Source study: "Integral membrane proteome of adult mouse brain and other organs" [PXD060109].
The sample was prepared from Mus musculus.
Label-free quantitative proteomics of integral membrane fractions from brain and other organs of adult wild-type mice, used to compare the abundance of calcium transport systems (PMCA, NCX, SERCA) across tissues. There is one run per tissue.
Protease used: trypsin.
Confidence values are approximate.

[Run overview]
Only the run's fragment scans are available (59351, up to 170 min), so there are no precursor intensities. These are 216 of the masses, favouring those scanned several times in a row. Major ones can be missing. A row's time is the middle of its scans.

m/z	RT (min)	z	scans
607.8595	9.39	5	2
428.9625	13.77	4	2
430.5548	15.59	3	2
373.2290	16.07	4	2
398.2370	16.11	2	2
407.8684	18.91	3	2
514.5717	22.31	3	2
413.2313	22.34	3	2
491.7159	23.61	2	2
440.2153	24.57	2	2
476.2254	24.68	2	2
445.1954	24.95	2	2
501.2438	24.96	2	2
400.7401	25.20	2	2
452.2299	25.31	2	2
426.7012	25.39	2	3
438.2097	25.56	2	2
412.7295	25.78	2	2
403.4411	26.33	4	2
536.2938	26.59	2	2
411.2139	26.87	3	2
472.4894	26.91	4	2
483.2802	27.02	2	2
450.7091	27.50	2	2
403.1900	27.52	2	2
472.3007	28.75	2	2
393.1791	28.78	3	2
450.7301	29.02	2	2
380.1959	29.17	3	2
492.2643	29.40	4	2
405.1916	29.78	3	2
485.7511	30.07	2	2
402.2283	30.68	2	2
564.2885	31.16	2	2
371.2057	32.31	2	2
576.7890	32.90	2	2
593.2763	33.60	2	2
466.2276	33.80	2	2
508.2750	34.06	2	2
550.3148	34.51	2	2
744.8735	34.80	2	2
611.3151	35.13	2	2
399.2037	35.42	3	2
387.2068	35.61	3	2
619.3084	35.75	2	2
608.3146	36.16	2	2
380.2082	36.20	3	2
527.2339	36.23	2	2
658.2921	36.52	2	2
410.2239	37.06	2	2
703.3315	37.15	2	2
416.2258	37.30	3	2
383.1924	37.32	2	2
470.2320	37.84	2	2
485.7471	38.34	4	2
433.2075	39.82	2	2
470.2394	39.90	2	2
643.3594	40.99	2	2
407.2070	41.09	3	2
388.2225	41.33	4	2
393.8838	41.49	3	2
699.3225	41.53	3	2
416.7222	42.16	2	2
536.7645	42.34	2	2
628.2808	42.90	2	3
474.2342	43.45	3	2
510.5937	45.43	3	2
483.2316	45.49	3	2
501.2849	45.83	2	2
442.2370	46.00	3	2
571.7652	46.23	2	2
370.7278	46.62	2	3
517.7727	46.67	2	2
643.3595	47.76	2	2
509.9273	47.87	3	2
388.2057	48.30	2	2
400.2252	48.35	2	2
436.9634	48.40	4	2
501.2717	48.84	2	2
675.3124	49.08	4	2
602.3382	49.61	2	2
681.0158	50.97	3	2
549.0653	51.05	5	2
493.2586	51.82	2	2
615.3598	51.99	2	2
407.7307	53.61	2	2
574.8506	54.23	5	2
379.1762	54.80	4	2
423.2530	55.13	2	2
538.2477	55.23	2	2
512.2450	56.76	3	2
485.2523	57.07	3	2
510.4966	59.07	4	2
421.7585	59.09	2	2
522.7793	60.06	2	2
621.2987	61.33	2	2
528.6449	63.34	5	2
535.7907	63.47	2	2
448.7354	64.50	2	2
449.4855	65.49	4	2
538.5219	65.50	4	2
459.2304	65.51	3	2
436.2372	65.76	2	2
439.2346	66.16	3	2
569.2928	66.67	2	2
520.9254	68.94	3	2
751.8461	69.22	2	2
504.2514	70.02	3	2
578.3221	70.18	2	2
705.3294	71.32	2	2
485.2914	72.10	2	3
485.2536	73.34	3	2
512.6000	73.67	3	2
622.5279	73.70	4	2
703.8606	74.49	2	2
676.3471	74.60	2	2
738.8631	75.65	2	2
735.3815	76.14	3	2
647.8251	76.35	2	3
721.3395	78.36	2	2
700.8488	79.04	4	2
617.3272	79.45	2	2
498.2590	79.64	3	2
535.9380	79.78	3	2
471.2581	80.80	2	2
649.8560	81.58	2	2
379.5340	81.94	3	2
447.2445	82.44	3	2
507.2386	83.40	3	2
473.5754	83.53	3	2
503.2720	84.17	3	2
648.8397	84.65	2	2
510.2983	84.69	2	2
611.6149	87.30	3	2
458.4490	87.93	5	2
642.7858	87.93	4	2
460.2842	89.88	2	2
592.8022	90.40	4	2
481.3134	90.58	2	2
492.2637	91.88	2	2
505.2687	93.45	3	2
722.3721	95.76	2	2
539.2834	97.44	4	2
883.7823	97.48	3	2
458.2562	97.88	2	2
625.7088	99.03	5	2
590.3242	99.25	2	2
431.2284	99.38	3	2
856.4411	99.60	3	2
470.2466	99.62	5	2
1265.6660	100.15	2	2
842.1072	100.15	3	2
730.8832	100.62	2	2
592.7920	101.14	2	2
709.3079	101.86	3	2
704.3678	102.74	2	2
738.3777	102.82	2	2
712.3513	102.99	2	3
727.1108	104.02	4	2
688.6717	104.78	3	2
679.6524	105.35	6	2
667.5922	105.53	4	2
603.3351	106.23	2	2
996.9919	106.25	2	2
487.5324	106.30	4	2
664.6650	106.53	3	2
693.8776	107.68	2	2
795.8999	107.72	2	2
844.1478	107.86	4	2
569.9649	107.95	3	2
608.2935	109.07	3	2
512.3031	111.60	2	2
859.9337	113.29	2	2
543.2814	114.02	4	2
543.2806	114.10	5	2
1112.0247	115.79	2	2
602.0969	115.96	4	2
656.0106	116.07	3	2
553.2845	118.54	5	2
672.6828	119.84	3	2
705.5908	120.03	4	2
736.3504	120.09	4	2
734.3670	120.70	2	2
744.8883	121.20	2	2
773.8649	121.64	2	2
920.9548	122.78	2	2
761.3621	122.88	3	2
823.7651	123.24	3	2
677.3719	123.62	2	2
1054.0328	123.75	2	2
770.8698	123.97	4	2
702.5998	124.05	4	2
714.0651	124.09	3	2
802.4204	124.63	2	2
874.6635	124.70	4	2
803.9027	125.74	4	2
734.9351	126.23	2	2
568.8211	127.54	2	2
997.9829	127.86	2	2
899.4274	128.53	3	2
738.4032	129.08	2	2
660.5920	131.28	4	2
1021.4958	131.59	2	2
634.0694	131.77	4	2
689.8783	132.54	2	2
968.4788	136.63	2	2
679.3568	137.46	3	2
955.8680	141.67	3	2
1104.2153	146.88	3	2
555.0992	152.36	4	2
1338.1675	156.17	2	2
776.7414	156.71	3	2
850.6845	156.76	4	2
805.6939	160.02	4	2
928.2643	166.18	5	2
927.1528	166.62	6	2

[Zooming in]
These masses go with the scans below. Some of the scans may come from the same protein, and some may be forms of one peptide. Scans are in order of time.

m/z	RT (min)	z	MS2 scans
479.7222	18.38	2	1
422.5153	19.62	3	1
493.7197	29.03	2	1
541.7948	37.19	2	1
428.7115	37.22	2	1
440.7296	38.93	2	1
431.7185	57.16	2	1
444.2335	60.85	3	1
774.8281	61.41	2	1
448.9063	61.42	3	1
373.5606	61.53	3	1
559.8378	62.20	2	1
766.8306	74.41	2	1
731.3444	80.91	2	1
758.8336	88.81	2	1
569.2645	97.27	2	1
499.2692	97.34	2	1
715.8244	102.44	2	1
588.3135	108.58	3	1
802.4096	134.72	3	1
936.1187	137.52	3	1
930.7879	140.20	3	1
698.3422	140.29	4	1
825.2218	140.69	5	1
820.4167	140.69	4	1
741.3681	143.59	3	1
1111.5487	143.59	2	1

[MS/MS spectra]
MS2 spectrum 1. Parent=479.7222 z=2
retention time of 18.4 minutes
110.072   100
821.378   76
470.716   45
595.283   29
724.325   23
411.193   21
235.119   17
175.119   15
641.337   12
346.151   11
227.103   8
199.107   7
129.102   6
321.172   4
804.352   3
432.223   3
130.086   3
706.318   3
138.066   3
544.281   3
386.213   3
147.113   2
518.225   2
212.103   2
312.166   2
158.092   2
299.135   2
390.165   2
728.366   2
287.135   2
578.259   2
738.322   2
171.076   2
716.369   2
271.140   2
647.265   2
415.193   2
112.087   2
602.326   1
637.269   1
Ion assignments:
  110.072 imm. H
  112.087 imm. R-NH3
  158.092 y1-NH3
  175.119 y1
  199.107 int(PE-CO)
  227.103 int(PE)
  235.119 b2
  287.135 y2-NH3
  346.151 b3-H2O
  390.165 int(PEY)
  411.193 y6 2+
  415.193 y3-NH3
  432.223 y3
  470.716 p-H2O 2+
  518.225 int(PEYQ)
  578.259 y4-NH3
  595.283 y4
  637.269 b5-H2O
  647.265 int(PEYQE)
  706.318 y5-H2O
  724.325 y5
  804.352 y6-NH3
  821.378 y6
First choice: HPEYQER
How sure: 99%
From: Leukotriene-B4 omega-hydroxylase 3 (Cyp4f14, Q9EP75) (or a close relative)
Likely also present: AGTSPGTPNR, 2+, precursor 479.24. Ions: y3 386.213, y5 544.281, y6 641.337, y7 728.366

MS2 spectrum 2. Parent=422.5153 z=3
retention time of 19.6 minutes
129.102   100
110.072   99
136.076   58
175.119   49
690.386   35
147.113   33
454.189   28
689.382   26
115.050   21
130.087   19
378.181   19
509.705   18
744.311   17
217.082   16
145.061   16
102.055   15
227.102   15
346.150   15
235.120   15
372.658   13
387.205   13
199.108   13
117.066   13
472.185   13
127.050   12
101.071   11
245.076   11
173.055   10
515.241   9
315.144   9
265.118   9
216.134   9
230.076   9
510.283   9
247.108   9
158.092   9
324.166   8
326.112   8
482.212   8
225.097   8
Ion assignments:
  101.071 imm. Q
  102.055 imm. E
  110.072 imm. H
  136.076 imm. Y
  158.092 y1-NH3
  175.119 y1
  235.120 b2
  326.112 y2
  346.150 b3-H2O
  482.212 y3
First choice: HPEYQERC(+47.98)R
How sure: 90%
From: Leukotriene-B4 omega-hydroxylase 3 (Cyp4f14, Q9EP75) (or a close relative)

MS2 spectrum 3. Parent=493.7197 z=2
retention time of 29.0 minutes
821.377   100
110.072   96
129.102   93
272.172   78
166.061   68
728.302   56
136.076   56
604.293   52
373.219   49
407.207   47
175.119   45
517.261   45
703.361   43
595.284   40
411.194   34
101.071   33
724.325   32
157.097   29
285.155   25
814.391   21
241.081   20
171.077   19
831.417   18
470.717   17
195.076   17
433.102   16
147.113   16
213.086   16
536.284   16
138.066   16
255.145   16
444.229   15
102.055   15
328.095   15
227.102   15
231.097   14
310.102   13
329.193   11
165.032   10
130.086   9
Against scan 1, the neutral mass is about 28.00 Da heavier. Shared peaks include scan 1's y1, y4, y5, y6 and y6 2+.
Ion assignments:
  101.071 imm. Q
  102.055 imm. E
  110.072 imm. H
  136.076 imm. Y
  138.066 a1
  166.061 b1
  175.119 y1
  411.194 y6 2+
  595.284 y4
  724.325 y5
  821.377 y6
First choice: (+27.99)-HPEYQER
How sure: 85%
Lower-ranked matches: anything else (15%)
From: Leukotriene-B4 omega-hydroxylase 3 (Cyp4f14, Q9EP75) (or a close relative)

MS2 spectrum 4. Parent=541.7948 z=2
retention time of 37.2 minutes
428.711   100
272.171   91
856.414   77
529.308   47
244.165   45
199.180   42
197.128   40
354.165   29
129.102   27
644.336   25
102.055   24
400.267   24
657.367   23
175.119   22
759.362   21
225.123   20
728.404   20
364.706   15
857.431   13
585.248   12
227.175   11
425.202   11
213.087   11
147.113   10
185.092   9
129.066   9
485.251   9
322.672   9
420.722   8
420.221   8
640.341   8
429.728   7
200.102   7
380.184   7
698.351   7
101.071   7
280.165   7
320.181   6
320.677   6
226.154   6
Ion assignments:
  102.055 imm. E
  175.119 y1
  185.092 int(PD-CO)
  199.180 a2
  213.087 int(PD)
  227.175 b2
  272.171 y2
  322.672 y5 2+
  380.184 y6 2+
  428.711 y7 2+
  485.251 y8 2+
  529.308 y4
  585.248 int(PDDKE)
  644.336 y5
  759.362 y6
  856.414 y7
First choice: LLPDDKEPR
How sure: 50%
Lower-ranked matches: ILPDDKEPR (50%)
The sequence fits with Ile and with Leu.
From: Leukotriene-B4 omega-hydroxylase 3 (Cyp4f14, Q9EP75)

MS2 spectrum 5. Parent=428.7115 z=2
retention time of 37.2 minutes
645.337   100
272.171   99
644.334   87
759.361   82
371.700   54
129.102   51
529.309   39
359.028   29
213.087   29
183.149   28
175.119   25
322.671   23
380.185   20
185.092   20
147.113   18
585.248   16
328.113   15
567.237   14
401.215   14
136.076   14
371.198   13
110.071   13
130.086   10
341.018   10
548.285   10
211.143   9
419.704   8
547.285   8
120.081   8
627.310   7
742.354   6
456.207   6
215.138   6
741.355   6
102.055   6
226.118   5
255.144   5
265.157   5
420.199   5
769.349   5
Ion assignments:
  102.055 imm. E
  175.119 y1
  185.092 a2
  213.087 b2
  255.144 y2-NH3
  265.157 y4 2+
  272.171 y2
  322.671 y5 2+
  328.113 b3
  380.185 y6 2+
  401.215 y3
  419.704 p-H2O 2+
  420.199 p-NH3 2+
  456.207 b4
  529.309 y4
  567.237 b5-H2O
  585.248 b5
  627.310 y5-NH3
  644.334 y5
  741.355 y6-H2O
  759.361 y6
First choice: PDDKEPR
How sure: 99%
From: Leukotriene-B4 omega-hydroxylase 3 (Cyp4f14, Q9EP75) (or a close relative)

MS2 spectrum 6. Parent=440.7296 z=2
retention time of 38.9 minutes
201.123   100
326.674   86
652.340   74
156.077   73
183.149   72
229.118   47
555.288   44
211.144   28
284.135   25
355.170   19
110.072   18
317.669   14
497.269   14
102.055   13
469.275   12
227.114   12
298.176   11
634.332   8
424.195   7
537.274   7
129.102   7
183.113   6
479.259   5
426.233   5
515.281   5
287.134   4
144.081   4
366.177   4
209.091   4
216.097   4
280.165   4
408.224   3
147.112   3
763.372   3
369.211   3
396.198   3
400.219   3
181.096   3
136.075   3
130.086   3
Ion assignments:
  102.055 imm. E
  110.072 imm. H
  156.077 y1
  183.149 int(PL-CO)
  201.123 a2
  211.144 int(PL)
  216.097 int(SAG)
  227.114 y2
  229.118 b2
  284.135 y3
  287.134 int(SAGA)
  298.176 a3
  317.669 y7-H2O 2+
  326.674 y7 2+
  355.170 y4
  369.211 int(PLSA)
  424.195 y5-H2O
  426.233 int(PLSAG)
  497.269 int(PLSAGA)
  537.274 y6-H2O
  555.288 y6
  634.332 y7-H2O
  652.340 y7
  763.372 y8-H2O
First choice: VEPLSAGAH
How sure: 99%
From: Leukotriene-B4 omega-hydroxylase 3 (Cyp4f14, Q9EP75)

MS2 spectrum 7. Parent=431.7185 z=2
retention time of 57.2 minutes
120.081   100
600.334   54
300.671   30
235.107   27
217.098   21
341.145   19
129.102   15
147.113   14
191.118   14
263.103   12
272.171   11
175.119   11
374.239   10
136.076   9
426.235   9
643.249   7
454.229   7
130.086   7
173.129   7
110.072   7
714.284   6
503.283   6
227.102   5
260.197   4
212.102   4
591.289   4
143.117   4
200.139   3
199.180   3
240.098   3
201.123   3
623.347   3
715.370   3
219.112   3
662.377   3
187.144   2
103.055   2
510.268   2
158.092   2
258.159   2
Ion assignments:
  120.081 imm. F
  129.102 y1-H2O
  130.086 y1-NH3
  147.113 y1
  227.102 int(PE)
  235.107 a2
  260.197 y2
  263.103 b2
  300.671 y5 2+
  341.145 int(PEN)
  374.239 y3
  454.229 int(PENI)
  503.283 y4
  600.334 y5
First choice: FDPENIK
How sure: 99%
From: Leukotriene-B4 omega-hydroxylase 3 (Cyp4f14, Q9EP75)

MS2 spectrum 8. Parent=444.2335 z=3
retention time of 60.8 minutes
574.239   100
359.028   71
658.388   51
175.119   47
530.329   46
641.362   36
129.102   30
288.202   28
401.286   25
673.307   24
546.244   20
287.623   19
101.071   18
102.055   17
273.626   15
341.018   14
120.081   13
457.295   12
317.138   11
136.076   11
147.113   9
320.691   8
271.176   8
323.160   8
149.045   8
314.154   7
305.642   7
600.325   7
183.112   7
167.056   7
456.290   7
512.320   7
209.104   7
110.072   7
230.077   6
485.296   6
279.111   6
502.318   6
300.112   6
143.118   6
Ion assignments:
  101.071 imm. Q
  102.055 imm. E
  175.119 y1
  271.176 y2-NH3
  279.111 b4-NH3 2+
  287.623 b4 2+
  288.202 y2
  300.112 b2-NH3
  317.138 b2
  320.691 y5-H2O 2+
  401.286 y3
  512.320 y4-H2O
  530.329 y4
  546.244 a4
  574.239 b4
  641.362 y5-NH3
  658.388 y5
  673.307 b5
First choice: C(+57.02)RQEVQELLR
How sure: 99%
From: Leukotriene-B4 omega-hydroxylase 3 (Cyp4f14, Q9EP75)

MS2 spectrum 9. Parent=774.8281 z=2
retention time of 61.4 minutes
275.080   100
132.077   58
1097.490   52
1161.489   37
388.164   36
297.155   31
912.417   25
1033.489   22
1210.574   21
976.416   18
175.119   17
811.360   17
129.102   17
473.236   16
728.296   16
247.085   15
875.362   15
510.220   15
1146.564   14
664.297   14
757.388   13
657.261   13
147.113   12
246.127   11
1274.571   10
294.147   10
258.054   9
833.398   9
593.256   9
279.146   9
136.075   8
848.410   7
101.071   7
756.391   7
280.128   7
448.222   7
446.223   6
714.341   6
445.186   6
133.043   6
Ion assignments:
  101.071 imm. Q
  129.102 y1-H2O
  133.043 imm. C(cam)
  147.113 y1
  247.085 a2
  258.054 b2-NH3
  275.080 b2
  294.147 y2
  388.164 b3
  445.186 b4
  446.223 y4-CH4SO
  510.220 y4
  593.256 y5-CH4SO
  657.261 y5
  664.297 y6-CH4SO
  728.296 y6
  811.360 y7-CH4SO
  875.362 y7
  912.417 y8-CH4SO
  976.416 y8
  1097.490 y10-CH4SO
  1161.489 y10
  1210.574 y11-CH4SO
  1274.571 y11
First choice: NC(+57.02)IGQTFAM(+15.99)SEM(+15.99)K
How sure: 99%
From: Leukotriene-B4 omega-hydroxylase 3 (Cyp4f14, Q9EP75) (or a close relative)

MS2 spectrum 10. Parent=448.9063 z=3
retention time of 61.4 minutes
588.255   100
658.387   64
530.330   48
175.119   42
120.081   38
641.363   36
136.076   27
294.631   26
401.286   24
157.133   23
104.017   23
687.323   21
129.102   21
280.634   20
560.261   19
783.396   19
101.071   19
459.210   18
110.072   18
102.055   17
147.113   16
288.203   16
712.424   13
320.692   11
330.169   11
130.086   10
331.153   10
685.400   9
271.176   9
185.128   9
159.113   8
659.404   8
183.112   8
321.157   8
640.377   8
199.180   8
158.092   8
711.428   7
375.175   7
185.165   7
Relative to scan 8, the neutral mass is about 14.02 Da heavier. The peaks in common include scan 8's y1, y2, y3, y4 and y5. Moved by the same mass, divided by the ion's charge: that scan's b2 to 331.153, b4 to 588.255, b4 2+ to 294.631, b5 to 687.323.
Ion assignments:
  101.071 imm. Q
  102.055 imm. E
  158.092 y1-NH3
  175.119 y1
  271.176 y2-NH3
  288.203 y2
  294.631 b4 2+
  320.692 y5-H2O 2+
  331.153 b2
  401.286 y3
  459.210 b3
  530.330 y4
  560.261 a4
  588.255 b4
  640.377 y5-H2O
  641.363 y5-NH3
  658.387 y5
  687.323 b5
First choice: C(+57.02)R(+14.02)QEVQELLR
How sure: 90%
From: Leukotriene-B4 omega-hydroxylase 3 (Cyp4f14, Q9EP75)

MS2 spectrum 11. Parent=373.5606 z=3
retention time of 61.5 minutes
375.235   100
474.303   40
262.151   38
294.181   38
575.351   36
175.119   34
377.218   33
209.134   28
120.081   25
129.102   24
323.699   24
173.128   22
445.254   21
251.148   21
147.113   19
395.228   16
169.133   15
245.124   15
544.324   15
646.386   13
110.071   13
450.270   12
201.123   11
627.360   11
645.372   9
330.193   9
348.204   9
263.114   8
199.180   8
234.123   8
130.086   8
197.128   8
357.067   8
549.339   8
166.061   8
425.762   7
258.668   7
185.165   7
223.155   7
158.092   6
Ion assignments:
  110.071 imm. H
  158.092 y1-NH3
  169.133 int(PV-CO)
  173.128 int(VT-CO)
  175.119 y1
  197.128 int(PV)
  201.123 int(VT)
  223.155 a2
  245.124 y2-NH3
  251.148 b2
  262.151 y2
  294.181 int(PPV)
  330.193 b3-H2O
  348.204 b3
  375.235 y3
  395.228 int(PPVT)
  425.762 y8-H2O 2+
  445.254 b4
  474.303 y4
  544.324 b5
  575.351 y5
  627.360 b6-H2O
  645.372 b6
First choice: LHPPVTVISR
How sure: 99%
From: Leukotriene-B4 omega-hydroxylase 3 (Cyp4f14, Q9EP75)

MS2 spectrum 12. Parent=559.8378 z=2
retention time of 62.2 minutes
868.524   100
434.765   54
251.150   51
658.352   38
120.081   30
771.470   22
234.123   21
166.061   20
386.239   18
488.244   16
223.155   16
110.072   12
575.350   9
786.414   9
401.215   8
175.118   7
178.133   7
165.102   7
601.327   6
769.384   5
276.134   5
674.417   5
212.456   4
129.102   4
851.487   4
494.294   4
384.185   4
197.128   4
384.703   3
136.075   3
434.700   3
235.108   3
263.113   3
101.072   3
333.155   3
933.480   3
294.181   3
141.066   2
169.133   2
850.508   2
Same neutral mass as scan 11, in a different charge state. Recurring here: scan 11's b2, y1 and y5.
Ion assignments:
  110.072 imm. H
  169.133 int(PV-CO)
  175.118 y1
  197.128 int(PV)
  223.155 a2
  251.150 b2
  294.181 int(PPV)
  386.239 y7 2+
  434.765 y8 2+
  494.294 y9-H2O 2+
  575.350 y5
  674.417 y6
  771.470 y7
  850.508 y8-H2O
  868.524 y8
First choice: LHPPVTVISR
How sure: 99%
From: Leukotriene-B4 omega-hydroxylase 3 (Cyp4f14, Q9EP75)
Likely also present: ADFQGISPER, 2+, precursor 560.28. Ions: y3 401.215, y4 488.244, y5 601.327, y6 658.352, y8 933.480

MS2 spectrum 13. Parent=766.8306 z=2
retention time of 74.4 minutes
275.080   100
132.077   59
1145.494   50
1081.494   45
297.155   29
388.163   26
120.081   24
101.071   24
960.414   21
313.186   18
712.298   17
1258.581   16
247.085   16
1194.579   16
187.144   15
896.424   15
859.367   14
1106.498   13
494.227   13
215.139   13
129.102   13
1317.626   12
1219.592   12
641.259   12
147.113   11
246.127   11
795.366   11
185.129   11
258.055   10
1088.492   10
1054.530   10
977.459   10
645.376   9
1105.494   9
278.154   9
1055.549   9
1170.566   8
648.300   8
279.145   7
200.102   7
Relative to scan 9, the neutral mass is about 15.99 Da lighter. Shared peaks include scan 9's b2, b3 and y1. Shifted by that mass: scan 9's y2 to 278.154, y4 to 494.227, y5 to 641.259, y6 to 712.298, y7 to 859.367.
Ion assignments:
  101.071 imm. Q
  120.081 imm. F
  129.102 y1-H2O
  147.113 y1
  247.085 a2
  258.055 b2-NH3
  275.080 b2
  278.154 y2
  388.163 b3
  494.227 y4
  641.259 y5
  648.300 y6-CH4SO
  712.298 y6
  795.366 y7-CH4SO
  859.367 y7
  960.414 y8
  1081.494 y10-CH4SO
  1145.494 y10
  1194.579 y11-CH4SO
  1258.581 y11
First choice: NC(+57.02)IGQTFAM(+15.99)SEMK
How sure: 99%
From: Leukotriene-B4 omega-hydroxylase 3 (Cyp4f14, Q9EP75) (or a close relative)

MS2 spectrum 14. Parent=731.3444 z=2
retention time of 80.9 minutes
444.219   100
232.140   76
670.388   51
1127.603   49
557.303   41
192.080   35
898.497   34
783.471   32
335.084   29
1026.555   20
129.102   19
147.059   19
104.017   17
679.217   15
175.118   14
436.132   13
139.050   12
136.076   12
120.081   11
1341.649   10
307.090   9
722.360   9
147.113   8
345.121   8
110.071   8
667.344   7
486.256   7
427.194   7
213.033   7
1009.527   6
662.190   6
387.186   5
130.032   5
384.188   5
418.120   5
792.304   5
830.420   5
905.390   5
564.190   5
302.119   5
Ion assignments:
  147.059 a1
  175.118 y1
  232.140 y2
  307.090 a2
  335.084 b2
  418.120 b3-H2O
  427.194 y4-NH3
  436.132 b3
  444.219 y4
  557.303 y5
  564.190 b4
  662.190 b5-NH3
  670.388 y6
  679.217 b5
  783.471 y7
  792.304 b6
  898.497 y8
  905.390 b7
  1009.527 y9-NH3
  1026.555 y9
  1127.603 y10
First choice: C(+71.04)C(+57.02)TQDILLPDGR
How sure: 90%
From: Leukotriene-B4 omega-hydroxylase 3 (Cyp4f14, Q9EP75)

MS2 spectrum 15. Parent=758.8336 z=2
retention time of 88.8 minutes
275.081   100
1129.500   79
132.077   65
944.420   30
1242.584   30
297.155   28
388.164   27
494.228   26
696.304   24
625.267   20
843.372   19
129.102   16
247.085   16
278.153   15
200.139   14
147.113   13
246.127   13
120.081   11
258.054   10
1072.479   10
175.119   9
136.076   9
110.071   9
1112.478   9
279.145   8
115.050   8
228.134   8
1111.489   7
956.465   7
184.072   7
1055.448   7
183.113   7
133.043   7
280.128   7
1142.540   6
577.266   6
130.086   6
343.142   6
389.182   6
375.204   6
Compared with scan 13, this peptide measures about 15.99 Da lighter. Shared peaks include scan 13's b2, b3, y1, y2 and y4. Moved by the same mass: scan 13's y5 to 625.267, y6 to 696.304, y7 to 843.372, y8 to 944.420, y10 to 1129.500.
Ion assignments:
  120.081 imm. F
  129.102 y1-H2O
  130.086 y1-NH3
  133.043 imm. C(cam)
  147.113 y1
  247.085 a2
  258.054 b2-NH3
  275.081 b2
  278.153 y2
  388.164 b3
  389.182 y3-H2O
  494.228 y4
  625.267 y5
  696.304 y6
  843.372 y7
  944.420 y8
  1055.448 y9-NH3
  1072.479 y9
  1111.489 y10-H2O
  1112.478 y10-NH3
  1129.500 y10
  1242.584 y11
First choice: NC(+57.02)IGQTFAMSEMK
How sure: 99%
From: Leukotriene-B4 omega-hydroxylase 3 (Cyp4f14, Q9EP75) (or a close relative)

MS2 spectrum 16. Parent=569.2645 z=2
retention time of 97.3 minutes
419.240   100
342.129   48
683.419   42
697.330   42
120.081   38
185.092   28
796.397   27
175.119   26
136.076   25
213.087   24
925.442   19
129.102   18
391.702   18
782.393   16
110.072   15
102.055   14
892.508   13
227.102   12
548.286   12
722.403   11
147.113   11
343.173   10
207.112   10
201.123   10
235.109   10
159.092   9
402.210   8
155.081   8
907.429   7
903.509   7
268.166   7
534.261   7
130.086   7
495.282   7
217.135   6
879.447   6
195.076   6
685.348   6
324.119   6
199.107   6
Ion assignments:
  102.055 imm. E
  120.081 imm. F
  136.076 imm. Y
  175.119 y1
  185.092 a2
  195.076 b2-H2O
  199.107 int(PE-CO)
  213.087 b2
  227.102 int(PE)
  324.119 b3-H2O
  342.129 b3
  402.210 y3-NH3
  419.240 y3
  534.261 y4
  697.330 y5
  796.397 y6
  907.429 y7-H2O
  925.442 y7
First choice: DPEVYDPFR
How sure: 99%
From: Leukotriene-B4 omega-hydroxylase 3 (Cyp4f14, Q9EP75) (or a close relative)

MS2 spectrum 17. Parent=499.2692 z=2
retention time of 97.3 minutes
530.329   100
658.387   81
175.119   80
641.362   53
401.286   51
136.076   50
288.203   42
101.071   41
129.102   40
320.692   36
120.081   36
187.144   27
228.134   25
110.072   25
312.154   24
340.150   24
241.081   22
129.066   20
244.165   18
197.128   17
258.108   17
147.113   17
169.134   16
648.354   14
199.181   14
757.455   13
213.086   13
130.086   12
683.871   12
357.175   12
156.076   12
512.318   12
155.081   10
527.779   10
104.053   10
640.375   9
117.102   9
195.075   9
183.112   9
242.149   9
Relative to scan 8, the neutral mass is about 333.15 Da lighter. The peaks in common include that scan's y1, y2, y3, y4 and y5. Moved by the same mass: scan 8's b4 to 241.081 (b2 here), b5 to 340.150 (b3 here).
Ion assignments:
  101.071 imm. Q
  175.119 y1
  213.086 a2
  228.134 int(VQ)
  241.081 b2
  258.108 int(QE)
  288.203 y2
  312.154 a3
  320.692 y5-H2O 2+
  340.150 b3
  357.175 int(EVQ)
  401.286 y3
  512.318 y4-H2O
  530.329 y4
  640.375 y5-H2O
  641.362 y5-NH3
  658.387 y5
  757.455 y6
First choice: (-17.03)-QEVQELLR
How sure: 99%
From: Leukotriene-B4 omega-hydroxylase 3 (Cyp4f14, Q9EP75)

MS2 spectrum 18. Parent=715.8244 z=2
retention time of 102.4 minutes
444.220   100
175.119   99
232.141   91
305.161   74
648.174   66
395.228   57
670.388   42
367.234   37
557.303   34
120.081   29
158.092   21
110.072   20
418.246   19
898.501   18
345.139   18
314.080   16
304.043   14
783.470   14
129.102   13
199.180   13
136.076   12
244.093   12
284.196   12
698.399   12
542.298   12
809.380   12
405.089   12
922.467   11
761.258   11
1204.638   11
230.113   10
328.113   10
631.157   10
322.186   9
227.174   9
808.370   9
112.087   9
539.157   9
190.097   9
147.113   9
Compared with scan 14, this peptide measures about 31.04 Da lighter. The peaks in common include scan 14's y1, y2, y4, y5, y6, y7 and y8. Moved by the same mass: that scan's b2 to 304.043, b3 to 405.089, b5 to 648.174, b6 to 761.258.
Ion assignments:
  112.087 imm. R-NH3
  158.092 y1-NH3
  175.119 y1
  199.180 int(IL-CO)
  227.174 int(IL)
  230.113 int(TQ)
  232.141 y2
  244.093 int(QD)
  304.043 b2
  345.139 int(TQD)
  405.089 b3
  444.220 y4
  557.303 y5
  648.174 b5
  670.388 y6
  761.258 b6
  783.470 y7
  898.501 y8
First choice: C(+39.99)C(+57.02)TQDILLPDGR
How sure: 90%
From: Leukotriene-B4 omega-hydroxylase 3 (Cyp4f14, Q9EP75)

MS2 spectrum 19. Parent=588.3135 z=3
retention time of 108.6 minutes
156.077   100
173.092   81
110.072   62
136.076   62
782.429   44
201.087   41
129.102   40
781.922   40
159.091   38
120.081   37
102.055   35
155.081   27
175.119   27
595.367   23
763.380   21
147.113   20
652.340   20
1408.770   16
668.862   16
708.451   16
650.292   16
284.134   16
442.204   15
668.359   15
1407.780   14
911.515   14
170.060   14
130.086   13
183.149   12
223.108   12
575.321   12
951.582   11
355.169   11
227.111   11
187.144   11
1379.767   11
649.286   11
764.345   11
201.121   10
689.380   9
Compared with scan 6, this peptide measures about 882.47 Da heavier. Recurring here: scan 6's y1, y2, y3, y4 and y7.
Ion assignments:
  102.055 imm. E
  110.072 imm. H
  156.077 y1
  159.091 imm. W
  173.092 a2
  201.087 b2
  201.121 int(LS)
  227.111 y2
  284.134 y3
  355.169 y4
  442.204 y5
  575.321 y11 2+
  652.340 y7
  668.359 y12 2+
  668.862 y12 2+ 13C
  763.380 y8-H2O
  781.922 y15 2+
  782.429 y15 2+ 13C
  1408.770 b13
First choice: AEGGLWLRVEPLSAGAH
How sure: 99%
From: Leukotriene-B4 omega-hydroxylase 3 (Cyp4f14, Q9EP75)

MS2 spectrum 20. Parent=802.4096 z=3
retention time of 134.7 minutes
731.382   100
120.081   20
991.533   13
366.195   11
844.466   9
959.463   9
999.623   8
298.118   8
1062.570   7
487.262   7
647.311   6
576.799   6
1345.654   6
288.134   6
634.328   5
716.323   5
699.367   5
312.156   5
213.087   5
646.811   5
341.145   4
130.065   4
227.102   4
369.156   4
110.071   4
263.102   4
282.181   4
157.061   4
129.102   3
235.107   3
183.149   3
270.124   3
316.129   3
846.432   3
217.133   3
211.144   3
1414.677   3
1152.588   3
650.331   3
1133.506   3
Ion assignments:
  120.081 imm. F
  183.149 int(PL-CO)
  211.144 int(PL)
  213.087 int(DP)
  227.102 int(PE)
  235.107 a2
  263.102 b2
  282.181 int(PLA)
  341.145 int(PEN)
  366.195 y7 2+
  487.262 y5
  634.328 y6
  716.323 b6
  731.382 y7
  844.466 y8
  991.533 y9
  1062.570 y10
  1133.506 b10
  1414.677 b13
First choice: FDPENIKDSSPLAFIPFSAGPR
How sure: 90%
From: Leukotriene-B4 omega-hydroxylase 3 (Cyp4f14, Q9EP75)

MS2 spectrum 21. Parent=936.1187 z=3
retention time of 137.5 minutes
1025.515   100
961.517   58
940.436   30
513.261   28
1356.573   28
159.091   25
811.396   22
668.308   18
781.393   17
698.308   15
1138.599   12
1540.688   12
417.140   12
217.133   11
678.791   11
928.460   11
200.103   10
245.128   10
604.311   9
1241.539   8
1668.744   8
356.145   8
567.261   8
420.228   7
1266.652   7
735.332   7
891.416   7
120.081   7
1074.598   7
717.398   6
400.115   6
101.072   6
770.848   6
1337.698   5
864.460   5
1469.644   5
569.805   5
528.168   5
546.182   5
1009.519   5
Ion assignments:
  101.072 imm. Q
  120.081 imm. F
  159.091 imm. W
  200.103 int(AQ)
  217.133 int(PF-CO)
  245.128 int(PF)
  356.145 int(EPE)
  417.140 int(WDD)
  420.228 y3
  513.261 y8 2+
  546.182 int(EWDD)
  567.261 y4
  569.805 y9 2+
  604.311 y5-CH4SO
  668.308 y5
  678.791 b11 2+
  698.308 b6
  717.398 y6-CH4SO
  735.332 b12 2+
  770.848 b13 2+
  781.393 y6
  811.396 b7
  864.460 y7-CH4SO
  891.416 b15 2+
  928.460 y7
  940.436 b8
  961.517 y8-CH4SO
  1025.515 y8
  1074.598 y9-CH4SO
  1138.599 y9
  1241.539 b10
  1266.652 y10
  1337.698 y11
  1356.573 b11
  1469.644 b12
  1540.688 b13
  1668.744 b14
First choice: GREPEEIEWDDLAQLPFLTM(+15.99)C(+57.02)IK
How sure: 99%
From: Leukotriene-B4 omega-hydroxylase 3 (Cyp4f14, Q9EP75)

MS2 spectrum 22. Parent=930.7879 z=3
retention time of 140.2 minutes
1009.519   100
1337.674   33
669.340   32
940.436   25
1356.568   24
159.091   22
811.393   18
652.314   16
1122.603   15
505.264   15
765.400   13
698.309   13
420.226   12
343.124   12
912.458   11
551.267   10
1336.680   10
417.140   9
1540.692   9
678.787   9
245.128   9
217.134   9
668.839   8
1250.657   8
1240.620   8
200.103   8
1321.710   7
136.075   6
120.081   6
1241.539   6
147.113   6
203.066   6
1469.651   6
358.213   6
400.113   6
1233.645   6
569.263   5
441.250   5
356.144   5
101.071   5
Relative to scan 21, the neutral mass is about 15.99 Da lighter. Recurring here: scan 21's b7, b8, b10, b11, b11 2+, b12, b13 and y3. Shifted by that mass: scan 21's y4 to 551.267, y5 to 652.314, y6 to 765.400, y7 to 912.458, y8 to 1009.519.
Ion assignments:
  101.071 imm. Q
  120.081 imm. F
  147.113 y1
  159.091 imm. W
  200.103 int(AQ)
  217.134 int(PF-CO)
  245.128 int(PF)
  356.144 int(EPE)
  358.213 int(LPF)
  417.140 int(WDD)
  420.226 y3
  505.264 y8 2+
  551.267 y4
  569.263 b5
  652.314 y5
  678.787 b11 2+
  698.309 b6
  765.400 y6
  811.393 b7
  912.458 y7
  940.436 b8
  1009.519 y8
  1122.603 y9
  1233.645 y10-NH3
  1241.539 b10
  1250.657 y10
  1356.568 b11
  1469.651 b12
  1540.692 b13
First choice: GREPEEIEWDDLAQLPFLTMC(+57.02)IK
How sure: 99%
From: Leukotriene-B4 omega-hydroxylase 3 (Cyp4f14, Q9EP75)

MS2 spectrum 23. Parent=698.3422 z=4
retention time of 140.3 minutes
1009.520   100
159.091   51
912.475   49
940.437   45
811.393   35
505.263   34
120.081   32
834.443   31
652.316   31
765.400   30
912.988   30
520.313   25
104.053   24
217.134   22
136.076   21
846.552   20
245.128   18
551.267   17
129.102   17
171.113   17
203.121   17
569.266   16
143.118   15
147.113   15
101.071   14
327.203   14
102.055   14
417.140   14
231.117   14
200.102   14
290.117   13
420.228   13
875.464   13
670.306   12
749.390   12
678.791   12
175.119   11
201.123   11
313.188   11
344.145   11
The same neutral mass as scan 22, at another charge and at about the same time. Recurring here: scan 22's y1, y3, y4, y5, y6, y7, y8 and y8 2+.
Ion assignments:
  101.071 imm. Q
  102.055 imm. E
  104.053 imm. M
  120.081 imm. F
  129.102 y1-H2O
  147.113 y1
  159.091 imm. W
  200.102 int(AQ)
  217.134 int(PF-CO)
  245.128 int(PF)
  313.188 int(LAQ)
  344.145 int(DDL)
  417.140 int(WDD)
  420.228 y3
  505.263 y8 2+
  551.267 y4
  569.266 b5
  652.316 y5
  678.791 b11 2+
  765.400 y6
  811.393 b7
  912.475 y7
  940.437 b8
  1009.520 y8
First choice: GREPEEIEWDDLAQLPFLTMC(+57.02)IK
How sure: 99%
From: Leukotriene-B4 omega-hydroxylase 3 (Cyp4f14, Q9EP75)

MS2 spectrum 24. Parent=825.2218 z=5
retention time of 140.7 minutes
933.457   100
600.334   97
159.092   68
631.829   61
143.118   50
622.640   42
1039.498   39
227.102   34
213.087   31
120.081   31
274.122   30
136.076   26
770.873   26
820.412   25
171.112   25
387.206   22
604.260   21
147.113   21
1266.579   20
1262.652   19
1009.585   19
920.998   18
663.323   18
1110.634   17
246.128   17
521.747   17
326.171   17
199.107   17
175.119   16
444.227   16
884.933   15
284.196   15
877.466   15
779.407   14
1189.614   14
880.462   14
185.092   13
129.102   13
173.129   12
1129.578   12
Ion assignments:
  120.081 imm. F
  129.102 y1-H2O
  136.076 imm. Y
  143.118 a2
  147.113 y1
  159.092 imm. W
  171.112 b2
  185.092 int(PS)
  199.107 int(PE-CO)
  213.087 int(PD)
  227.102 int(PE)
  246.128 int(IC(+57.02)-CO)
  274.122 int(IC(+57.02))
  284.196 b3
  326.171 int(PEV)
  387.206 int(IIC(+57.02))
  444.227 b4
  600.334 y5
  604.260 int(PEVYD)
  622.640 y15 3+
  631.829 y10 2+
  663.323 int(PFRFD)
  770.873 y12 2+
  820.412 y13 2+
  880.462 b16 2+
  884.933 y14 2+
  920.998 b17-H2O 2+
  933.457 y15 2+
  1039.498 y17 2+
  1262.652 y10
First choice: GIIC(+57.02)LISIFGIHHNPSVWPDPEVYDPFRFDPENIK
How sure: 90%
From: Leukotriene-B4 omega-hydroxylase 3 (Cyp4f14, Q9EP75)

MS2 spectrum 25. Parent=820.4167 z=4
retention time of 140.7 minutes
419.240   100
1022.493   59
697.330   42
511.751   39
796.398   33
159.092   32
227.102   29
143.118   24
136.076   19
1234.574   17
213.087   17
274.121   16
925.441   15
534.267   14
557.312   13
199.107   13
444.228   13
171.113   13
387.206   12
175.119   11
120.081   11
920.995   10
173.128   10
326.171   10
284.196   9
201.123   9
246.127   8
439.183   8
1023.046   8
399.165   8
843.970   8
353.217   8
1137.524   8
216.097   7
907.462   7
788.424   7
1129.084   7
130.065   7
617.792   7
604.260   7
Against scan 24, this peptide measures about 843.43 Da lighter. Shared peaks include scan 24's b2, b3 and b4. Shifted by that mass, divided by the ion's charge: that scan's y15 2+ to 511.751 (y8 2+ here), y17 2+ to 617.792 (y10 2+ here).
Ion assignments:
  120.081 imm. F
  136.076 imm. Y
  143.118 a2
  159.092 imm. W
  171.113 b2
  173.128 int(IS-CO)
  175.119 y1
  199.107 int(PE-CO)
  201.123 int(IS)
  213.087 int(PD)
  227.102 int(PE)
  246.127 int(IC(+57.02)-CO)
  274.121 int(IC(+57.02))
  284.196 b3
  326.171 int(PEV)
  387.206 int(IIC(+57.02))
  399.165 int(WPD)
  419.240 y3
  439.183 int(PDPE)
  444.228 b4
  511.751 y8 2+
  534.267 y4
  557.312 b5
  604.260 int(PEVYD)
  617.792 y10 2+
  697.330 y5
  788.424 b14 2+
  796.398 y6
  920.995 b17-H2O 2+
  925.441 y7
  1022.493 y8
  1023.046 b18 2+
  1129.084 b20 2+
  1137.524 y9
  1234.574 y10
First choice: GIIC(+57.02)LISIFGIHHNPSVWPDPEVYDPFR
How sure: 99%
From: Leukotriene-B4 omega-hydroxylase 3 (Cyp4f14, Q9EP75)

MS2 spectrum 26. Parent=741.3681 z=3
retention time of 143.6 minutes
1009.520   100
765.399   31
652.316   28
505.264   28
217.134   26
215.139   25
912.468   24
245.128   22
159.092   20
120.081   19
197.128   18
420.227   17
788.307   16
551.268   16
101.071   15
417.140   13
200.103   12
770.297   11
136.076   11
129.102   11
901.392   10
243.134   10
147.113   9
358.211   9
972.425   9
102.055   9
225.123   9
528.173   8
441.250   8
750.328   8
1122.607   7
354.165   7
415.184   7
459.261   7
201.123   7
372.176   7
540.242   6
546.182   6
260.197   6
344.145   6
Against scan 23, this peptide measures about 568.26 Da lighter. Shared peaks include scan 23's y1, y3, y4, y5, y6, y7, y8 and y8 2+. Moved by the same mass: that scan's b7 to 243.134 (b2 here), b8 to 372.176 (b3 here).
Ion assignments:
  101.071 imm. Q
  102.055 a1
  120.081 imm. F
  129.102 y1-H2O
  147.113 y1
  159.092 imm. W
  200.103 int(AQ)
  215.139 a2
  217.134 int(PF-CO)
  225.123 b2-H2O
  243.134 b2
  245.128 int(PF)
  260.197 y2
  344.145 int(DDL)
  354.165 b3-H2O
  358.211 int(LPF)
  372.176 b3
  415.184 int(DDLA)
  417.140 int(WDD)
  420.227 y3
  459.261 int(PFLT)
  505.264 y8 2+
  540.242 b4-H2O
  546.182 int(EWDD)
  551.268 y4
  652.316 y5
  750.328 int(PFLTMC(+57.02))
  765.399 y6
  770.297 b6-H2O
  788.307 b6
  901.392 b7
  912.468 y7
  972.425 b8
  1009.520 y8
  1122.607 y9
First choice: EIEWDDLAQLPFLTMC(+57.02)IK
How sure: 99%
From: Leukotriene-B4 omega-hydroxylase 3 (Cyp4f14, Q9EP75) (or a close relative)

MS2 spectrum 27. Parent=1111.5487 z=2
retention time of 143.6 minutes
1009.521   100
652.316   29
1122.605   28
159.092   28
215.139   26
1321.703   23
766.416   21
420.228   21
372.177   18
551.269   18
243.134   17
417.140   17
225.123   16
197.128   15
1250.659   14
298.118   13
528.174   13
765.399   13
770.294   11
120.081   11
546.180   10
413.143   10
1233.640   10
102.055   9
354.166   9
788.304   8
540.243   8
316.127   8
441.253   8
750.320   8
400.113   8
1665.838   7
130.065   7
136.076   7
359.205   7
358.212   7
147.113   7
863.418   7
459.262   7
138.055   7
The same neutral mass as scan 26, in a different charge state and at about the same time. Shared peaks include that scan's b6, y1, y3, y4, y5, y6, y8 and y9.
Ion assignments:
  102.055 a1
  120.081 imm. F
  147.113 y1
  159.092 imm. W
  215.139 a2
  225.123 b2-H2O
  243.134 b2
  298.118 int(EW-H2O)
  316.127 int(EW)
  354.166 b3-H2O
  358.212 int(LPF)
  372.177 b3
  417.140 int(WDD)
  420.228 y3
  459.262 int(PFLT)
  540.243 b4-H2O
  546.180 int(EWDD)
  551.269 y4
  652.316 y5
  765.399 y6
  770.294 b6-H2O
  788.304 b6
  1009.521 y8
  1122.605 y9
  1233.640 y10-NH3
  1250.659 y10
  1321.703 y11
First choice: EIEWDDLAQLPFLTMC(+57.02)IK
How sure: 99%
From: Leukotriene-B4 omega-hydroxylase 3 (Cyp4f14, Q9EP75) (or a close relative)

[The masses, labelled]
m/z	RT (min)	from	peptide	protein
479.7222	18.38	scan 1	HPEYQER	Cyp4f14 (or a close relative)
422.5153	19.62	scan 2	HPEYQERC(+47.98)R	Cyp4f14 (or a close relative)
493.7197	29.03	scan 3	(+27.99)-HPEYQER	Cyp4f14 (or a close relative)
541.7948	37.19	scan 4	LLPDDKEPR (I or L uncertain)	Cyp4f14
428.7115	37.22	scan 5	PDDKEPR	Cyp4f14 (or a close relative)
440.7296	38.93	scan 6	VEPLSAGAH	Cyp4f14
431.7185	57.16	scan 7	FDPENIK	Cyp4f14
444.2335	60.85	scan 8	C(+57.02)RQEVQELLR	Cyp4f14
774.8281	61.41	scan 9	NC(+57.02)IGQTFAM(+15.99)SEM(+15.99)K	Cyp4f14 (or a close relative)
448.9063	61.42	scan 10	C(+57.02)R(+14.02)QEVQELLR	Cyp4f14
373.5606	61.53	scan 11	LHPPVTVISR	Cyp4f14
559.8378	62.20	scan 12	LHPPVTVISR	Cyp4f14
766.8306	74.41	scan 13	NC(+57.02)IGQTFAM(+15.99)SEMK	Cyp4f14 (or a close relative)
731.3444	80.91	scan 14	C(+71.04)C(+57.02)TQDILLPDGR	Cyp4f14
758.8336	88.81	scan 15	NC(+57.02)IGQTFAMSEMK	Cyp4f14 (or a close relative)
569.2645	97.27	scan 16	DPEVYDPFR	Cyp4f14 (or a close relative)
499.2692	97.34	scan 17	(-17.03)-QEVQELLR	Cyp4f14
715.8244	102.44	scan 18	C(+39.99)C(+57.02)TQDILLPDGR	Cyp4f14
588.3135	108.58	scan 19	AEGGLWLRVEPLSAGAH	Cyp4f14
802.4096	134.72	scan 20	FDPENIKDSSPLAFIPFSAGPR	Cyp4f14
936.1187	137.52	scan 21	GREPEEIEWDDLAQLPFLTM(+15.99)C(+57.02)IK	Cyp4f14
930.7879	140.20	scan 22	GREPEEIEWDDLAQLPFLTMC(+57.02)IK	Cyp4f14
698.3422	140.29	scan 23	GREPEEIEWDDLAQLPFLTMC(+57.02)IK	Cyp4f14
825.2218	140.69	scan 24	GIIC(+57.02)LISIFGIHHNPSVWPDPEVYDPFRFDPENIK	Cyp4f14
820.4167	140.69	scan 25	GIIC(+57.02)LISIFGIHHNPSVWPDPEVYDPFR	Cyp4f14
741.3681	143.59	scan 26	EIEWDDLAQLPFLTMC(+57.02)IK	Cyp4f14 (or a close relative)
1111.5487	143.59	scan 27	EIEWDDLAQLPFLTMC(+57.02)IK	Cyp4f14 (or a close relative)

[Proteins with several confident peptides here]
- Scans 1, 2, 3, 4, 5, 6, 7, 8, 9, 10, 11, 12, 13, 14, 15, 16, 17, 18, 19, 20, 21, 22, 23, 24, 25, 26 and 27: 18 peptides of Leukotriene-B4 omega-hydroxylase 3 (Cyp4f14, Q9EP75). These scans cover residues 347-386, 391-412, 417-479, 491-499 and 508-524 of its 524 residues. 6 of the peptides could also come from a close relative.